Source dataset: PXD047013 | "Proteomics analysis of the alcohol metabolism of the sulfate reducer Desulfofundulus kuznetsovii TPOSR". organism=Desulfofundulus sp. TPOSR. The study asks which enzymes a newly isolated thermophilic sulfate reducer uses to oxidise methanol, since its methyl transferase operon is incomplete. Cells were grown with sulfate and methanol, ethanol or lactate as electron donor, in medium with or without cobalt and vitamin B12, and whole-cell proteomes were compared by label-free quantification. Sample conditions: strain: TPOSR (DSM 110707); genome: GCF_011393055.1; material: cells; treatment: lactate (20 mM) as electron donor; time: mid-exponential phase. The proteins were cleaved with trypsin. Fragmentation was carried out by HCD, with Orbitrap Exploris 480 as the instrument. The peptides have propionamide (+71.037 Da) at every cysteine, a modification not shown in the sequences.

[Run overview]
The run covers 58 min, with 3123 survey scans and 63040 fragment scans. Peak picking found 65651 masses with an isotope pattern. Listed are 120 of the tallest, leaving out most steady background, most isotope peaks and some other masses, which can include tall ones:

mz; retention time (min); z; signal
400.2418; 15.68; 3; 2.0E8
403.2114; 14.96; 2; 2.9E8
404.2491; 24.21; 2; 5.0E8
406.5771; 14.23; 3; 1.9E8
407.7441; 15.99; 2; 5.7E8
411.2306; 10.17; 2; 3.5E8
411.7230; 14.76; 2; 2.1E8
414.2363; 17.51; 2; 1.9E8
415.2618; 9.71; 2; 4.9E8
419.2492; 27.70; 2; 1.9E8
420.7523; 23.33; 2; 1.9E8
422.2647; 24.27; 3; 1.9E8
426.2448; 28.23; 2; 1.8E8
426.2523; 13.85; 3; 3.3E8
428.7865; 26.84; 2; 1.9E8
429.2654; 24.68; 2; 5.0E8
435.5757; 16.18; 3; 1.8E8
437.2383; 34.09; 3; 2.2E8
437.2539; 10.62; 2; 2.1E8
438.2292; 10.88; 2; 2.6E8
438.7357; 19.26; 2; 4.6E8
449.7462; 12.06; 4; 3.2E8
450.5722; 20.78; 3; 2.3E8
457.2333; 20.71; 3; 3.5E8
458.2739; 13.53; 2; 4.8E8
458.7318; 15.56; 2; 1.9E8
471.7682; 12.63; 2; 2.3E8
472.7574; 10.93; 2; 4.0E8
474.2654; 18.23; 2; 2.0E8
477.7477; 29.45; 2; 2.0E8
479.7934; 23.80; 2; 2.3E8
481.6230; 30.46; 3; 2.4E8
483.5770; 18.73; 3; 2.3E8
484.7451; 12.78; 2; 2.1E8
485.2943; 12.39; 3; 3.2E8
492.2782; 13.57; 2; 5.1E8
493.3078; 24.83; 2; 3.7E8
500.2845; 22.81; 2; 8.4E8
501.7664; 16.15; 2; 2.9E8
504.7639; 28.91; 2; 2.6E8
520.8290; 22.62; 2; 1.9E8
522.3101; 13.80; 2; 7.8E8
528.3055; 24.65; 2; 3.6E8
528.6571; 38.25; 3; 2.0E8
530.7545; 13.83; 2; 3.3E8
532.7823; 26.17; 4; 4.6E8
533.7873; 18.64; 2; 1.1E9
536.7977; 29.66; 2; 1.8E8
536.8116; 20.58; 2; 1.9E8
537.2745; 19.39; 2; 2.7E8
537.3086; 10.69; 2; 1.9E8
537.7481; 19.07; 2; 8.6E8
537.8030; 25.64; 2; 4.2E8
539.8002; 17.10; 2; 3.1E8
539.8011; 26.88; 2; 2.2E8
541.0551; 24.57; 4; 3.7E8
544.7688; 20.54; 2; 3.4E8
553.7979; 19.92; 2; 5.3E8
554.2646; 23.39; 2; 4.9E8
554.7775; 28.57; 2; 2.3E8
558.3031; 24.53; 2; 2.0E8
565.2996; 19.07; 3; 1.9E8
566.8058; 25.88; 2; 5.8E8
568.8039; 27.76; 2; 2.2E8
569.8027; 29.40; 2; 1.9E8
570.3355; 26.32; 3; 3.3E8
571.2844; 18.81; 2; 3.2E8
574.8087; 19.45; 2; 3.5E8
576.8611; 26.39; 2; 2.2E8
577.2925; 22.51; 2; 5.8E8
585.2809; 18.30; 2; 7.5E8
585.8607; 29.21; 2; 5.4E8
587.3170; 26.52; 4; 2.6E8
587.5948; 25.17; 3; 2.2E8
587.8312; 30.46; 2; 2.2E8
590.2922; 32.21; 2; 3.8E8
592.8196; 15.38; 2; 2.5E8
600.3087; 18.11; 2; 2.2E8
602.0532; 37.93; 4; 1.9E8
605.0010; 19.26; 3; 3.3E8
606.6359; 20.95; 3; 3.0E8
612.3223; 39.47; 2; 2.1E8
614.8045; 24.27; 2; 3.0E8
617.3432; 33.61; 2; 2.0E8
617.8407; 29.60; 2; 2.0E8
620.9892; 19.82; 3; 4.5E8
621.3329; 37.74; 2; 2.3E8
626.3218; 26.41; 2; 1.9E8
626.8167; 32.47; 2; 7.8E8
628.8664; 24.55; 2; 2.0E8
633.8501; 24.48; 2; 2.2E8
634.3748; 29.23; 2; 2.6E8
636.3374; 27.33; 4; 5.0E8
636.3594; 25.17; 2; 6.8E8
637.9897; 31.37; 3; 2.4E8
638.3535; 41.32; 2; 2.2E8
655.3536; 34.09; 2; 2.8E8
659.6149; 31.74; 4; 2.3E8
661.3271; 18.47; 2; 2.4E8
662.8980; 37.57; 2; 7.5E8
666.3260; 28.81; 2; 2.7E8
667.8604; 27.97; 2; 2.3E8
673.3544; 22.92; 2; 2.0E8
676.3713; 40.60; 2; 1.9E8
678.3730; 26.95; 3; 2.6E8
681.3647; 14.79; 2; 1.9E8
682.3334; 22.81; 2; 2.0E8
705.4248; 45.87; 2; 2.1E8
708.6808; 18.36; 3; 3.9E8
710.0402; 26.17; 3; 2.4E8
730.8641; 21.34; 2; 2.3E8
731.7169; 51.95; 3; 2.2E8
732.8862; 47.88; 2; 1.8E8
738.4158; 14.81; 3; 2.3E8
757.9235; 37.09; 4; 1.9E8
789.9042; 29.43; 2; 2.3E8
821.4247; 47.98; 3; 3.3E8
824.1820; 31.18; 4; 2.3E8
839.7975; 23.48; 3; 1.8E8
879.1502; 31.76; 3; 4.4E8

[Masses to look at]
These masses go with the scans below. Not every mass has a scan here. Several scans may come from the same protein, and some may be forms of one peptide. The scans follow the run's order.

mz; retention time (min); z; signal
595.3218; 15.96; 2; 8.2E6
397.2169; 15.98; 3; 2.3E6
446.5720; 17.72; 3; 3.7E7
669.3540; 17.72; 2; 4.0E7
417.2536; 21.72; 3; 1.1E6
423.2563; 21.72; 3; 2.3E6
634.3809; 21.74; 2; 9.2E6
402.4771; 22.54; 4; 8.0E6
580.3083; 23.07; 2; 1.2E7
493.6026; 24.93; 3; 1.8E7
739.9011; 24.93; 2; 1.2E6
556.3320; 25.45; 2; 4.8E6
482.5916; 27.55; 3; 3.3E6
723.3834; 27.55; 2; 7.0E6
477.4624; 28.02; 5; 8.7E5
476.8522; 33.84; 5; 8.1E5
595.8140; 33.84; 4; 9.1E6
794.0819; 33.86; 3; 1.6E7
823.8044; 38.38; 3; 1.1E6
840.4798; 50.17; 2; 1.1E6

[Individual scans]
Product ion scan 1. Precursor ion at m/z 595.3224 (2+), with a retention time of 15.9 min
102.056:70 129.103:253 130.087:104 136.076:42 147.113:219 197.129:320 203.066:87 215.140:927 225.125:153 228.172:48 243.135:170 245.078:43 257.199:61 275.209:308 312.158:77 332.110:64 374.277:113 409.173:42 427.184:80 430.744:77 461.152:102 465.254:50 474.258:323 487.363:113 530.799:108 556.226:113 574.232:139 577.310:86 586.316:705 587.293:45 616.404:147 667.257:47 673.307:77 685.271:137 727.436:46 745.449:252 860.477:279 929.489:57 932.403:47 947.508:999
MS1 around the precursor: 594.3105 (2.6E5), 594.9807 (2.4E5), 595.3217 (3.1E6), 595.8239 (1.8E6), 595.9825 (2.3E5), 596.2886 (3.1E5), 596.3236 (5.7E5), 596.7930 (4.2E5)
Annotated peaks:
m/z 102.056: a1
m/z 129.103: y1-H2O
m/z 130.087: y1-NH3
m/z 147.113: y1
m/z 203.066: internal-SD
m/z 215.140: a2
m/z 225.125: b2-H2O
m/z 228.172: internal-VK
m/z 243.135: b2
m/z 245.078: internal-DE
m/z 257.199: y2-H2O
m/z 275.209: y2
m/z 312.158: b3-H2O
m/z 332.110: internal-SDE
m/z 374.277: y3
m/z 427.184: b4-H2O
m/z 430.744: y7 2+
m/z 461.152: internal-SDEE
m/z 465.254: y8-H2O 2+
m/z 474.258: y8 2+
m/z 487.363: y4
m/z 530.799: y9 2+
m/z 556.226: b5-H2O
m/z 586.316: prec-H2O 2+
m/z 616.404: y5
m/z 685.271: b6-H2O
m/z 727.436: y6-H2O
m/z 745.449: y6
m/z 860.477: y7
m/z 929.489: y8-H2O
m/z 947.508: y8
Best match: ELSDEELVKK
Confidence: very high
Alternatives: none close
Source protein: Large ribosomal subunit protein uL29 (rpmC, A0A1M6G8I7, Desulfofundulus thermosubterraneus)

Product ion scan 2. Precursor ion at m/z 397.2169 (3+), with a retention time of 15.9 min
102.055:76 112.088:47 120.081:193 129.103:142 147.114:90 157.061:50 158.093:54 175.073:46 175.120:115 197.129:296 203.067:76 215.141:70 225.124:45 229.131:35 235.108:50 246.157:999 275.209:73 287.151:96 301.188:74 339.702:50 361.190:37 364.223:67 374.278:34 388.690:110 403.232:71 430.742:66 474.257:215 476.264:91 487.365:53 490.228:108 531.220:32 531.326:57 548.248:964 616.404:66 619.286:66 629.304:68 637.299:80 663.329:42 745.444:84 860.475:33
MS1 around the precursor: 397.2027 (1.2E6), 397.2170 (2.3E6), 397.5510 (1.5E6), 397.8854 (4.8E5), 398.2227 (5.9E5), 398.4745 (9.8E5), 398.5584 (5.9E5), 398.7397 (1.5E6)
Same neutral mass as scan 1, at another charge and at about the same time. The peaks in common include scan 1's y2, y3, y4, y5, y6, y7, y7 2+ and y8 2+.
Annotated peaks:
m/z 102.055: a1
m/z 129.103: y1-H2O
m/z 147.114: y1
m/z 215.141: a2
m/z 225.124: b2-H2O
m/z 275.209: y2
m/z 364.223: y6-H2O 2+
m/z 374.278: y3
m/z 430.742: y7 2+
m/z 474.257: y8 2+
m/z 487.365: y4
m/z 616.404: y5
m/z 745.444: y6
m/z 860.475: y7
Best match: ELSDEELVKK
Confidence: very high
Alternatives: none close
Source protein: Large ribosomal subunit protein uL29 (rpmC, A0A1M6G8I7, Desulfofundulus thermosubterraneus)

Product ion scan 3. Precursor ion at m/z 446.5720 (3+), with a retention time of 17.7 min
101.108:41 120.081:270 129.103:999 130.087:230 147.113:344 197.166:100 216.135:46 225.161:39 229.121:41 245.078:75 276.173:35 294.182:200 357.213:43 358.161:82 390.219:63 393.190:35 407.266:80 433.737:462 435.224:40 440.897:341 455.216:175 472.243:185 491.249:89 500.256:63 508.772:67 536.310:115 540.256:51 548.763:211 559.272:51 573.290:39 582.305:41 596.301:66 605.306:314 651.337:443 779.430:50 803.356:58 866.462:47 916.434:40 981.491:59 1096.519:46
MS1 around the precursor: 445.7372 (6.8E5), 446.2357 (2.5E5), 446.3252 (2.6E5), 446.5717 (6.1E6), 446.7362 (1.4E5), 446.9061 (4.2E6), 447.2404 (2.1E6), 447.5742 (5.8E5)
Annotated peaks:
m/z 101.108: a1
m/z 120.081: imm(F)
m/z 129.103: y1-H2O
m/z 130.087: y1-NH3
m/z 147.113: y1
m/z 216.135: internal-SK
m/z 225.161: b2-NH3
m/z 229.121: internal-LD
m/z 245.078: internal-DE
m/z 276.173: y2-H2O
m/z 294.182: y2
m/z 357.213: b3
m/z 358.161: internal-DEL
m/z 390.219: y6 2+
m/z 393.190: b7-NH3 2+
m/z 407.266: y3
m/z 433.737: y7 2+
m/z 440.897: prec-NH3 3+
m/z 455.216: b4-NH3
m/z 472.243: b4
m/z 491.249: y8 2+
m/z 536.310: y4
m/z 548.763: y9 2+
m/z 559.272: b5
m/z 596.301: b10 2+
m/z 605.306: y10 2+
m/z 651.337: y5
m/z 779.430: y6
m/z 866.462: y7
m/z 981.491: y8
m/z 1096.519: y9
Best match: KLDDSKDELFK
Confidence: very high
Alternatives: none close
Source protein: Large ribosomal subunit protein uL29 (rpmC, A0A1M6G8I7, Desulfofundulus thermosubterraneus)

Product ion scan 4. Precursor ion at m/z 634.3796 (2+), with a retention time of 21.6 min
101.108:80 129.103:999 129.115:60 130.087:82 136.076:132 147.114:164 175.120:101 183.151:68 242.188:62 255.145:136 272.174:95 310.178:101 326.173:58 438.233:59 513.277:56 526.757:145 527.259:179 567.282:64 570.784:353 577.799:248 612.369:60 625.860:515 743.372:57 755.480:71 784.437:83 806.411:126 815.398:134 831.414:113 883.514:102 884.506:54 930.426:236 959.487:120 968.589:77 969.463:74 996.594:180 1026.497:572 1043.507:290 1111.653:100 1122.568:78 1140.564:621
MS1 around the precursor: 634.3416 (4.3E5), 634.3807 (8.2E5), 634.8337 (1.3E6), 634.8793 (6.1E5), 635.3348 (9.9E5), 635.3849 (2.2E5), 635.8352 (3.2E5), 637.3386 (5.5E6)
Annotated peaks:
m/z 129.115: a1
m/z 175.120: y1
m/z 255.145: y2-NH3
m/z 272.174: y2
m/z 513.277: b5
m/z 625.860: prec-NH3 2+
m/z 755.480: y7
m/z 784.437: b8
m/z 883.514: b9
m/z 968.589: a10
m/z 996.594: b10
m/z 1111.653: y11
Best match: RGVAEGTIVIPR
Confidence: very high
Alternatives: none close
Source protein: Phosphomethylpyrimidine synthase (SAMN02745219_03344, A0A1M6M6L5, Desulfofundulus thermosubterraneus)

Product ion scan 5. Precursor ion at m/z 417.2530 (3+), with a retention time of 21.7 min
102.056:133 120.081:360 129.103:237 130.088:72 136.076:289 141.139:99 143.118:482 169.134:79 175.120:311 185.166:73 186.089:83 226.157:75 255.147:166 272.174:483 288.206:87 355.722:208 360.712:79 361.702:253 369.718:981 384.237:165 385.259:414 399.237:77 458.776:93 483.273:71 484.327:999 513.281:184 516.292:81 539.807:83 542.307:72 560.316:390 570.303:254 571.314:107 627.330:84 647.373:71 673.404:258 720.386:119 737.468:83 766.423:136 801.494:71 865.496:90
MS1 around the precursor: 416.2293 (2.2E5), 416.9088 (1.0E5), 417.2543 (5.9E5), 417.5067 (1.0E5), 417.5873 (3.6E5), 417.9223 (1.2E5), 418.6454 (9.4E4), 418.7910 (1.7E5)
Relative to scan 4, this peptide measures about 18.01 Da lighter. The peaks in common include that scan's b5, y1 and y2. Moved by the same mass: that scan's b8 to 766.423, b9 to 865.496, y7 to 737.468.
Annotated peaks:
m/z 102.056: imm(E)
m/z 175.120: y1
m/z 255.147: y2-NH3
m/z 272.174: y2
m/z 384.237: b4
m/z 385.259: y3
m/z 484.327: y4
m/z 513.281: b5
m/z 542.307: a6
m/z 570.303: b6
m/z 737.468: y7
m/z 766.423: b8
m/z 865.496: b9
Best match: RGVAEGT(-h2o)IVIPR
Confidence: high
Alternatives: none close
Source protein: Phosphomethylpyrimidine synthase (SAMN02745219_03344, A0A1M6M6L5, Desulfofundulus thermosubterraneus)

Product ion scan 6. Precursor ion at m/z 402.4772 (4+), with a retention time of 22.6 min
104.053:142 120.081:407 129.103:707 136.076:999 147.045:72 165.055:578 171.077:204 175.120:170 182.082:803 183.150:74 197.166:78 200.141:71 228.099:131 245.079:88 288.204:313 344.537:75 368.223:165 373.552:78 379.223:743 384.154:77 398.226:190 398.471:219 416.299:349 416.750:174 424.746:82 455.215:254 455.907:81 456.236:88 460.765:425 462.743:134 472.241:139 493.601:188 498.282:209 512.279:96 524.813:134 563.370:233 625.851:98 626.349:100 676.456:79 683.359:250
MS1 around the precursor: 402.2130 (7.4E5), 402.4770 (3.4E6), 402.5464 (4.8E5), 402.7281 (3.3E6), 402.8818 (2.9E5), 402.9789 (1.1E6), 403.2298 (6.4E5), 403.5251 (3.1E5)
Compared with scan 3, this peptide measures about 269.19 Da heavier. The peaks in common include that scan's b4. Shifted by that mass, divided by the ion's charge: scan 3's y1 to 416.299 (y3 here), y2 to 563.370 (y4 here), y3 to 676.456 (y5 here), y6 2+ to 524.813 (y8 2+ here), y8 2+ to 625.851 (y10 2+ here).
Annotated peaks:
m/z 120.081: imm(F)
m/z 175.120: y1
m/z 200.141: y3-NH3 2+
m/z 245.079: internal-DE
m/z 288.204: y2
m/z 379.223: y9 3+
m/z 398.226: prec-NH3 4+
m/z 416.299: y3
m/z 455.215: b4-NH3
m/z 455.907: y11 3+
m/z 460.765: y7 2+
m/z 472.241: b4
m/z 493.601: y12 3+
m/z 524.813: y8 2+
m/z 563.370: y4
m/z 625.851: y10 2+
m/z 626.349: y10 2+ isotope
m/z 676.456: y5
m/z 683.359: y11 2+
Best match: KLDDSKDELFKLR
Confidence: very high
Alternatives: none close
Source protein: Large ribosomal subunit protein uL29 (rpmC, A0A1M6G8I7, Desulfofundulus thermosubterraneus)

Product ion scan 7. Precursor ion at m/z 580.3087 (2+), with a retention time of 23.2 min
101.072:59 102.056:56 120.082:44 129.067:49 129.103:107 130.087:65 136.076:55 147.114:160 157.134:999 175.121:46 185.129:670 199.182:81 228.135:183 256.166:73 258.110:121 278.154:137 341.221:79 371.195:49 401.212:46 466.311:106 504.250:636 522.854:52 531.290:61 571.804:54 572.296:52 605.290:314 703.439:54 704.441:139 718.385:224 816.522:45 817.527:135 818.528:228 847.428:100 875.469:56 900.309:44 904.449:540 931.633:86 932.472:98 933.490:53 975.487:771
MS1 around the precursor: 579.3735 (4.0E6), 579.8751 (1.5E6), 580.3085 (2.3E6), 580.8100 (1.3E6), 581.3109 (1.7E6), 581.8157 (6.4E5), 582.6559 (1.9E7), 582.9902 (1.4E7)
Annotated peaks:
m/z 101.072: internal-AG-CO
m/z 102.056: imm(E)
m/z 129.067: internal-AG
m/z 129.103: y1-H2O
m/z 130.087: y1-NH3
m/z 147.114: y1
m/z 157.134: a2
m/z 185.129: b2
m/z 256.166: b3
m/z 258.110: internal-AGE
m/z 278.154: y2
m/z 371.195: internal-LAGE
m/z 504.250: y4
m/z 718.385: y6
m/z 847.428: y7
m/z 904.449: y8
m/z 975.487: y9
Best match: ALAGEITPEMK
Confidence: very high
Alternatives: none close
Source protein: Phosphomethylpyrimidine synthase (SAMN02745219_03344, A0A1M6M6L5, Desulfofundulus thermosubterraneus)
Likely interfering peptide: GGLLLVKETVK, 2+, precursor 578.87. Ions: b3 228.135, b4 341.221, y6 703.439, y7 816.522

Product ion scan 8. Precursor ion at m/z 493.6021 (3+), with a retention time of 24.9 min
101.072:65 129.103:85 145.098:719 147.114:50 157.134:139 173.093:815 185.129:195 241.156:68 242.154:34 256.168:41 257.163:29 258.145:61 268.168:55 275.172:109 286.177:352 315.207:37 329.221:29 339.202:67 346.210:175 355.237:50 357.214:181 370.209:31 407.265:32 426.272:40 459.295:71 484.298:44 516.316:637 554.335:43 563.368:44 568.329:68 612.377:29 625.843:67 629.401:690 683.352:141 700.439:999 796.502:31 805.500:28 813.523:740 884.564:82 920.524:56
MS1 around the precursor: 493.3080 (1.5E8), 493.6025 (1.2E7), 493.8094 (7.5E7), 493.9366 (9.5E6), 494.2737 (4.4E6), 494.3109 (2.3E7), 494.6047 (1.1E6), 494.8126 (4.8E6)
Relative to scan 6, this peptide measures about 128.10 Da lighter. Shared peaks include scan 6's y4, y10 2+ and y11 2+.
Annotated peaks:
m/z 563.368: y4
m/z 568.329: y9 2+
m/z 625.843: y10 2+
m/z 683.352: y11 2+
m/z 805.500: y6
m/z 920.524: y7
Best match: LDDSKDELFKLR
Confidence: high
Alternatives: none close
Source protein: Large ribosomal subunit protein uL29 (rpmC, A0A1M6G8I7, Desulfofundulus thermosubterraneus)
Likely interfering peptide: TALALGLAQK, 2+, precursor 493.31. Ions: y1 147.114, b2 173.093, y2 275.172, b3 286.177, y3 346.210, b4 357.214, y4 459.295, y5 516.316, y6 629.401, y7 700.439, y8 813.523, y9 884.564

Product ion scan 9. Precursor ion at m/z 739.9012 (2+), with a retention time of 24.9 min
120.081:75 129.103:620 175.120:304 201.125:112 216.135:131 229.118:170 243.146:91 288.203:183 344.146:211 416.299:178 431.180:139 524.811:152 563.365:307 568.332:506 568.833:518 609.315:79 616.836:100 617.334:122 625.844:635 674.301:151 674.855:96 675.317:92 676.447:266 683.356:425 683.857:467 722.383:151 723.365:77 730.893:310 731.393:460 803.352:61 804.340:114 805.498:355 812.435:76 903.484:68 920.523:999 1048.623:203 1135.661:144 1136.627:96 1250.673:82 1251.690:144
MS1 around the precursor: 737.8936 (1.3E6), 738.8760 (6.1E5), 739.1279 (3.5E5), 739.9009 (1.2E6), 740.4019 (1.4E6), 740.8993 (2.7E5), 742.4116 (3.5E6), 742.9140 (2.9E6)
The same neutral mass as scan 8, in a different charge state and at about the same time. Shared peaks include that scan's y4, y6, y7, y9 2+, y10 2+ and y11 2+.
Annotated peaks:
m/z 120.081: imm(F)
m/z 175.120: y1
m/z 201.125: a2
m/z 216.135: internal-SK
m/z 229.118: b2
m/z 288.203: y2
m/z 344.146: b3
m/z 416.299: y3
m/z 431.180: b4
m/z 524.811: y8 2+
m/z 563.365: y4
m/z 568.332: y9 2+
m/z 568.833: y9 2+ isotope
m/z 616.836: y10-H2O 2+
m/z 617.334: y10-NH3 2+
m/z 625.844: y10 2+
m/z 674.301: b6
m/z 676.447: y5
m/z 683.356: y11 2+
m/z 683.857: y11 2+ isotope
m/z 730.893: prec-H2O 2+
m/z 731.393: prec-NH3 2+
m/z 803.352: b7
m/z 805.498: y6
m/z 903.484: y7-NH3
m/z 920.523: y7
m/z 1048.623: y8
m/z 1135.661: y9
m/z 1250.673: y10
Best match: LDDSKDELFKLR
Confidence: very high
Alternatives: none close
Source protein: Large ribosomal subunit protein uL29 (rpmC, A0A1M6G8I7, Desulfofundulus thermosubterraneus)

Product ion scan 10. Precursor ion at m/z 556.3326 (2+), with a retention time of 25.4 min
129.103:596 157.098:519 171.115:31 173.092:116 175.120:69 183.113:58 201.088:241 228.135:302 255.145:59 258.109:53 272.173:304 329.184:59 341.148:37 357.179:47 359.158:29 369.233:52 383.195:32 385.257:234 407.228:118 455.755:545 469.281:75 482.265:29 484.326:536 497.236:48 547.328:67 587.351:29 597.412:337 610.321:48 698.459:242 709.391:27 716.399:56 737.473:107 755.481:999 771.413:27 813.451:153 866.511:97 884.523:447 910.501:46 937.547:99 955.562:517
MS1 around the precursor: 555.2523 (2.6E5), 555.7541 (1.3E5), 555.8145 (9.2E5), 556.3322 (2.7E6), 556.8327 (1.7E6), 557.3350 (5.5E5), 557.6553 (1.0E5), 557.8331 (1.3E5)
Relative to scan 4, the neutral mass is about 156.09 Da lighter. Recurring here: that scan's y1, y2 and y7. Moved by the same mass: that scan's b5 to 357.179 (b4 here), y11 to 955.562 (y9 here).
Annotated peaks:
m/z 129.103: a2
m/z 157.098: b2
m/z 171.115: internal-VA
m/z 173.092: internal-AE-CO
m/z 175.120: y1
m/z 201.088: internal-AE
m/z 228.135: b3
m/z 255.145: y2-NH3
m/z 258.109: internal-AEG
m/z 272.173: y2
m/z 329.184: a4
m/z 357.179: b4
m/z 359.158: internal-AEGT
m/z 385.257: y3
m/z 469.281: y9-H2O 2+
m/z 484.326: y4
m/z 497.236: b6-H2O
m/z 547.328: prec-H2O 2+
m/z 597.412: y5
m/z 610.321: b7-H2O
m/z 698.459: y6
m/z 709.391: b8-H2O
m/z 737.473: y7-H2O
m/z 755.481: y7
m/z 866.511: y8-H2O
m/z 884.523: y8
m/z 937.547: b10
m/z 955.562: y9
Best match: GVAEGTIVIPR
Confidence: very high
Alternatives: none close
Source protein: Phosphomethylpyrimidine synthase (SAMN02745219_03344, A0A1M6M6L5, Desulfofundulus thermosubterraneus)
Likely interfering peptide: LSPPELVAER, 2+, precursor 555.81. Ions: y5 587.351, y6 716.399, y7 813.451, y8 910.501

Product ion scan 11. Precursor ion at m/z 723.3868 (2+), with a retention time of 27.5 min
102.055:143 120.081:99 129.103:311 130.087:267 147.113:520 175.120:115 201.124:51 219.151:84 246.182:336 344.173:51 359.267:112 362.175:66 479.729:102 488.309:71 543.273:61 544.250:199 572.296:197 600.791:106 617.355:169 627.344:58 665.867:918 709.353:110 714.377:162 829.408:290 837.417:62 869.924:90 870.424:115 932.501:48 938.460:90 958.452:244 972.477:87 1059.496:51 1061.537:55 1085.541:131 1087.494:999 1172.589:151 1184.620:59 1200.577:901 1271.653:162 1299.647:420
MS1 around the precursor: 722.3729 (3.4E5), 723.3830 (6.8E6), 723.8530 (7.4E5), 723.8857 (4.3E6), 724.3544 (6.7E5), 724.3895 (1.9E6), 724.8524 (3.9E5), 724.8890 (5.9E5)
Annotated peaks:
m/z 102.055: imm(E)
m/z 129.103: y1-H2O
m/z 130.087: y1-NH3
m/z 147.113: y1
m/z 201.124: a2
m/z 246.182: y2
m/z 359.267: y3
m/z 479.729: b8 2+
m/z 488.309: y4
m/z 544.250: b9 2+
m/z 600.791: b10 2+
m/z 617.355: y5
m/z 627.344: b5
m/z 665.867: y11 2+
m/z 714.377: b6
m/z 829.408: b7
m/z 932.501: y8
m/z 958.452: b8
m/z 1059.496: a9
m/z 1061.537: y9
m/z 1087.494: b9
m/z 1172.589: a10
m/z 1200.577: b10
m/z 1271.653: a11
m/z 1299.647: b11
Best match: DLRELSDEELVK
Confidence: high
Alternatives: none close
Source protein: Large ribosomal subunit protein uL29 (rpmC, A0A1M6G8I7, Desulfofundulus thermosubterraneus)
Likely interfering peptide: FVDFTQHPNWR, 2+, precursor 723.85. Ions: y1 175.120, b3 362.175, y4 572.296, y5 709.353, y6 837.417, y7 938.460

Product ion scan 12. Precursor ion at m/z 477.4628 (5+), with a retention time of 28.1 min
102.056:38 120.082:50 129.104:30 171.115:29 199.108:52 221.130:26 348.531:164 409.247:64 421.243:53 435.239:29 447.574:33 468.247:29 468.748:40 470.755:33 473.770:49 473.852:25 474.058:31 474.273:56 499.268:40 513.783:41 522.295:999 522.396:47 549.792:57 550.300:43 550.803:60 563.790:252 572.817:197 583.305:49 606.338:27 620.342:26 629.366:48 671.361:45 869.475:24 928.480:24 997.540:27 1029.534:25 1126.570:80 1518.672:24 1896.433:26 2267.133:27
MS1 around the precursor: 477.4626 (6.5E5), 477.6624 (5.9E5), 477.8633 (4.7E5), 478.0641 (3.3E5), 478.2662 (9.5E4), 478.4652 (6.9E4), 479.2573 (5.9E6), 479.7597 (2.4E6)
Annotated peaks:
m/z 102.056: imm(E)
m/z 171.115: a2
m/z 199.108: b2
m/z 348.531: y9 3+
m/z 409.247: y7 2+
m/z 435.239: b8 2+
m/z 470.755: b9 2+
m/z 473.770: y8 2+
m/z 473.852: prec-H2O 5+
m/z 474.058: prec-NH3 5+
m/z 474.273: y8 2+ isotope
m/z 499.268: b10 2+
m/z 513.783: y9-NH3 2+
m/z 522.295: y9 2+
m/z 563.790: b11 2+
m/z 572.817: y10 2+
m/z 629.366: y11 2+
m/z 869.475: b8
m/z 997.540: b10
m/z 1126.570: b11
Best match: PTQMARALAGEITPEMKRVAGR
Confidence: high
Alternatives: none close
Source protein: Phosphomethylpyrimidine synthase (SAMN02745219_03344, A0A1M6M6L5, Desulfofundulus thermosubterraneus)

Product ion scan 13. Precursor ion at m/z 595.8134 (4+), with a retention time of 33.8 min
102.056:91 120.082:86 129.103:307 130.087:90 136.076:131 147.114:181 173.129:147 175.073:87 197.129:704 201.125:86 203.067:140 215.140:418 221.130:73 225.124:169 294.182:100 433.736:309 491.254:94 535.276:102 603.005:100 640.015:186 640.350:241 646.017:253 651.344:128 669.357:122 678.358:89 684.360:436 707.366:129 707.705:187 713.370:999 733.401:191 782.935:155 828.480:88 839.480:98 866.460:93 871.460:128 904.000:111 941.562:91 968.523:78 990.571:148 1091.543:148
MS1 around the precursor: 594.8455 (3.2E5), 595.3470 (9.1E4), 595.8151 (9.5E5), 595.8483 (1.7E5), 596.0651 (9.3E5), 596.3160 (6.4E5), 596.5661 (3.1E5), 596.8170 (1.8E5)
Compared with scan 3, this peptide measures about 1042.53 Da heavier. Shared peaks include that scan's y1, y2, y5, y7, y7 2+ and y8 2+.
Annotated peaks:
m/z 102.056: a1
m/z 120.082: imm(F)
m/z 129.103: y1-H2O
m/z 130.087: y1-NH3
m/z 147.114: y1
m/z 173.129: internal-LS-CO
m/z 175.073: internal-SD-CO
m/z 201.125: internal-LS
m/z 203.067: internal-SD
m/z 215.140: a2
m/z 225.124: b2-H2O
m/z 294.182: y2
m/z 433.736: y7 2+
m/z 491.254: y8 2+
m/z 535.276: y18 4+
m/z 603.005: y15 3+
m/z 646.017: y16 3+
m/z 651.344: y5
m/z 669.357: y11 2+
m/z 684.360: y17 3+
m/z 713.370: y18 3+
m/z 733.401: y12 2+
m/z 782.935: y13 2+
m/z 839.480: y14 2+
m/z 866.460: y7
m/z 904.000: y15 2+
m/z 968.523: y16 2+
Best match: ELSDEELVKKLDDSKDELFK
Confidence: very high
Alternatives: none close
Source protein: Large ribosomal subunit protein uL29 (rpmC, A0A1M6G8I7, Desulfofundulus thermosubterraneus)

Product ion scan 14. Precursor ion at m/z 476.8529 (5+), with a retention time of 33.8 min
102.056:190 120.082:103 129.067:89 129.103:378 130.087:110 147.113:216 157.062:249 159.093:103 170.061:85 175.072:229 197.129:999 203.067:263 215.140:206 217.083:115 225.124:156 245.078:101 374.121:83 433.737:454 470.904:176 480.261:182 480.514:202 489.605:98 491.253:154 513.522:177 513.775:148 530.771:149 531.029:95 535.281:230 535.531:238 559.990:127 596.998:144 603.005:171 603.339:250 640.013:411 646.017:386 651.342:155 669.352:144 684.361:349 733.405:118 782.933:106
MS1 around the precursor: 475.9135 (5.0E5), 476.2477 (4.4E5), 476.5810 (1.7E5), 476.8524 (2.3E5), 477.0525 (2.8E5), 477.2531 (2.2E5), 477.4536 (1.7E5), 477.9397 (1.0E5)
The same neutral mass as scan 13, in a different charge state and at about the same time. Shared peaks include that scan's y7 2+, y8 2+, y11 2+, y12 2+, y13 2+, y15 3+, y16 3+ and y17 3+.
Annotated peaks:
m/z 102.056: a1
m/z 120.082: imm(F)
m/z 129.103: y1-H2O
m/z 130.087: y1-NH3
m/z 147.113: y1
m/z 215.140: a2
m/z 225.124: b2-H2O
m/z 374.121: internal-DEE
m/z 433.737: y7 2+
m/z 491.253: y8 2+
m/z 559.990: y14 3+
m/z 603.005: y15 3+
m/z 603.339: y15 3+ isotope
m/z 646.017: y16 3+
m/z 651.342: y5
m/z 669.352: y11 2+
m/z 684.361: y17 3+
m/z 733.405: y12 2+
m/z 782.933: y13 2+
Best match: ELSDEELVKKLDDSKDELFK
Confidence: very high
Alternatives: none close
Source protein: Large ribosomal subunit protein uL29 (rpmC, A0A1M6G8I7, Desulfofundulus thermosubterraneus)

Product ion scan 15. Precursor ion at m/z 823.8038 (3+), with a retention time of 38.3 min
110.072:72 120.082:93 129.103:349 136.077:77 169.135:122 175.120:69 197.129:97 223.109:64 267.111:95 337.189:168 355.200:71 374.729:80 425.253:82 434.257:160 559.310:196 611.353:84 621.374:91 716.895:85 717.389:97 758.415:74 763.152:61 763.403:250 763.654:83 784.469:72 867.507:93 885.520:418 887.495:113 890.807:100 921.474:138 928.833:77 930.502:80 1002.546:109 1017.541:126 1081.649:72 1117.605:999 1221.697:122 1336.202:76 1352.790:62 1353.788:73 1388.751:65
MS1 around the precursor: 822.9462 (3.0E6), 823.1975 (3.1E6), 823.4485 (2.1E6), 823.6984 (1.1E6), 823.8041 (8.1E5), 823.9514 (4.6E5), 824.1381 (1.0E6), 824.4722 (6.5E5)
Annotated peaks:
m/z 136.077: imm(Y)
m/z 169.135: internal-PV-CO
m/z 175.120: y1
m/z 197.129: internal-PV
m/z 355.200: internal-TPVG
m/z 434.257: b9-H2O 2+
m/z 559.310: y5
m/z 611.353: b13-H2O 2+
m/z 758.415: y7
m/z 784.469: b8
m/z 867.507: b9-H2O
m/z 885.520: b9
m/z 921.474: y8
m/z 1002.546: y9-H2O
m/z 1081.649: b11
m/z 1117.605: y10
m/z 1221.697: b13-H2O
m/z 1352.790: b14
m/z 1353.788: b14 isotope
m/z 1388.751: y13
Best match: RAVLAATTTPVGTLPVYQALAEAR
Confidence: high
Alternatives: none close
Source protein: Phosphomethylpyrimidine synthase (SAMN02745219_03344, A0A1M6M6L5, Desulfofundulus thermosubterraneus)

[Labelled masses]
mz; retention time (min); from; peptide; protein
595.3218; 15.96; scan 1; ELSDEELVKK; rpmC
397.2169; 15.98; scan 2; ELSDEELVKK; rpmC
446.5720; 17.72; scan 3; KLDDSKDELFK; rpmC
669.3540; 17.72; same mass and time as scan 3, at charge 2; KLDDSKDELFK; rpmC
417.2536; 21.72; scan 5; RGVAEGT(-h2o)IVIPR; Phosphomethylpyrimidine synthase (A0A1M6M6L5)
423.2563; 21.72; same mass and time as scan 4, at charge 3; RGVAEGTIVIPR; Phosphomethylpyrimidine synthase (A0A1M6M6L5)
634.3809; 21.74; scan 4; RGVAEGTIVIPR; Phosphomethylpyrimidine synthase (A0A1M6M6L5)
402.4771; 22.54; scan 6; KLDDSKDELFKLR; rpmC
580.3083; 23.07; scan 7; ALAGEITPEMK; Phosphomethylpyrimidine synthase (A0A1M6M6L5)
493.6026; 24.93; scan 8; LDDSKDELFKLR; rpmC
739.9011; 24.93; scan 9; LDDSKDELFKLR; rpmC
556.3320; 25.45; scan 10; GVAEGTIVIPR; Phosphomethylpyrimidine synthase (A0A1M6M6L5)
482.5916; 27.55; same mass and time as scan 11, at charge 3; DLRELSDEELVK; rpmC
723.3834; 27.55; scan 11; DLRELSDEELVK; rpmC
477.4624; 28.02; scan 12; PTQMARALAGEITPEMKRVAGR; Phosphomethylpyrimidine synthase (A0A1M6M6L5)
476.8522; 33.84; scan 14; ELSDEELVKKLDDSKDELFK; rpmC
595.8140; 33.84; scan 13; ELSDEELVKKLDDSKDELFK; rpmC
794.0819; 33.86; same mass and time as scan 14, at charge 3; ELSDEELVKKLDDSKDELFK; rpmC
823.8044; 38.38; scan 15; RAVLAATTTPVGTLPVYQALAEAR; Phosphomethylpyrimidine synthase (A0A1M6M6L5)
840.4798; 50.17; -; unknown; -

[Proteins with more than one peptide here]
- Scans 1, 2, 3, 6, 8, 9, 11, 13 and 14: 6 peptides of Large ribosomal subunit protein uL29 (rpmC, A0A1M6G8I7, Desulfofundulus thermosubterraneus). These scans cover residues 5-29 of its 67 residues.
- Scans 4, 5, 7, 10, 12 and 15: 5 peptides of Phosphomethylpyrimidine synthase (SAMN02745219_03344, A0A1M6M6L5, Desulfofundulus thermosubterraneus). These scans cover residues 2-23, 33-44 and 109-132 of its 432 residues.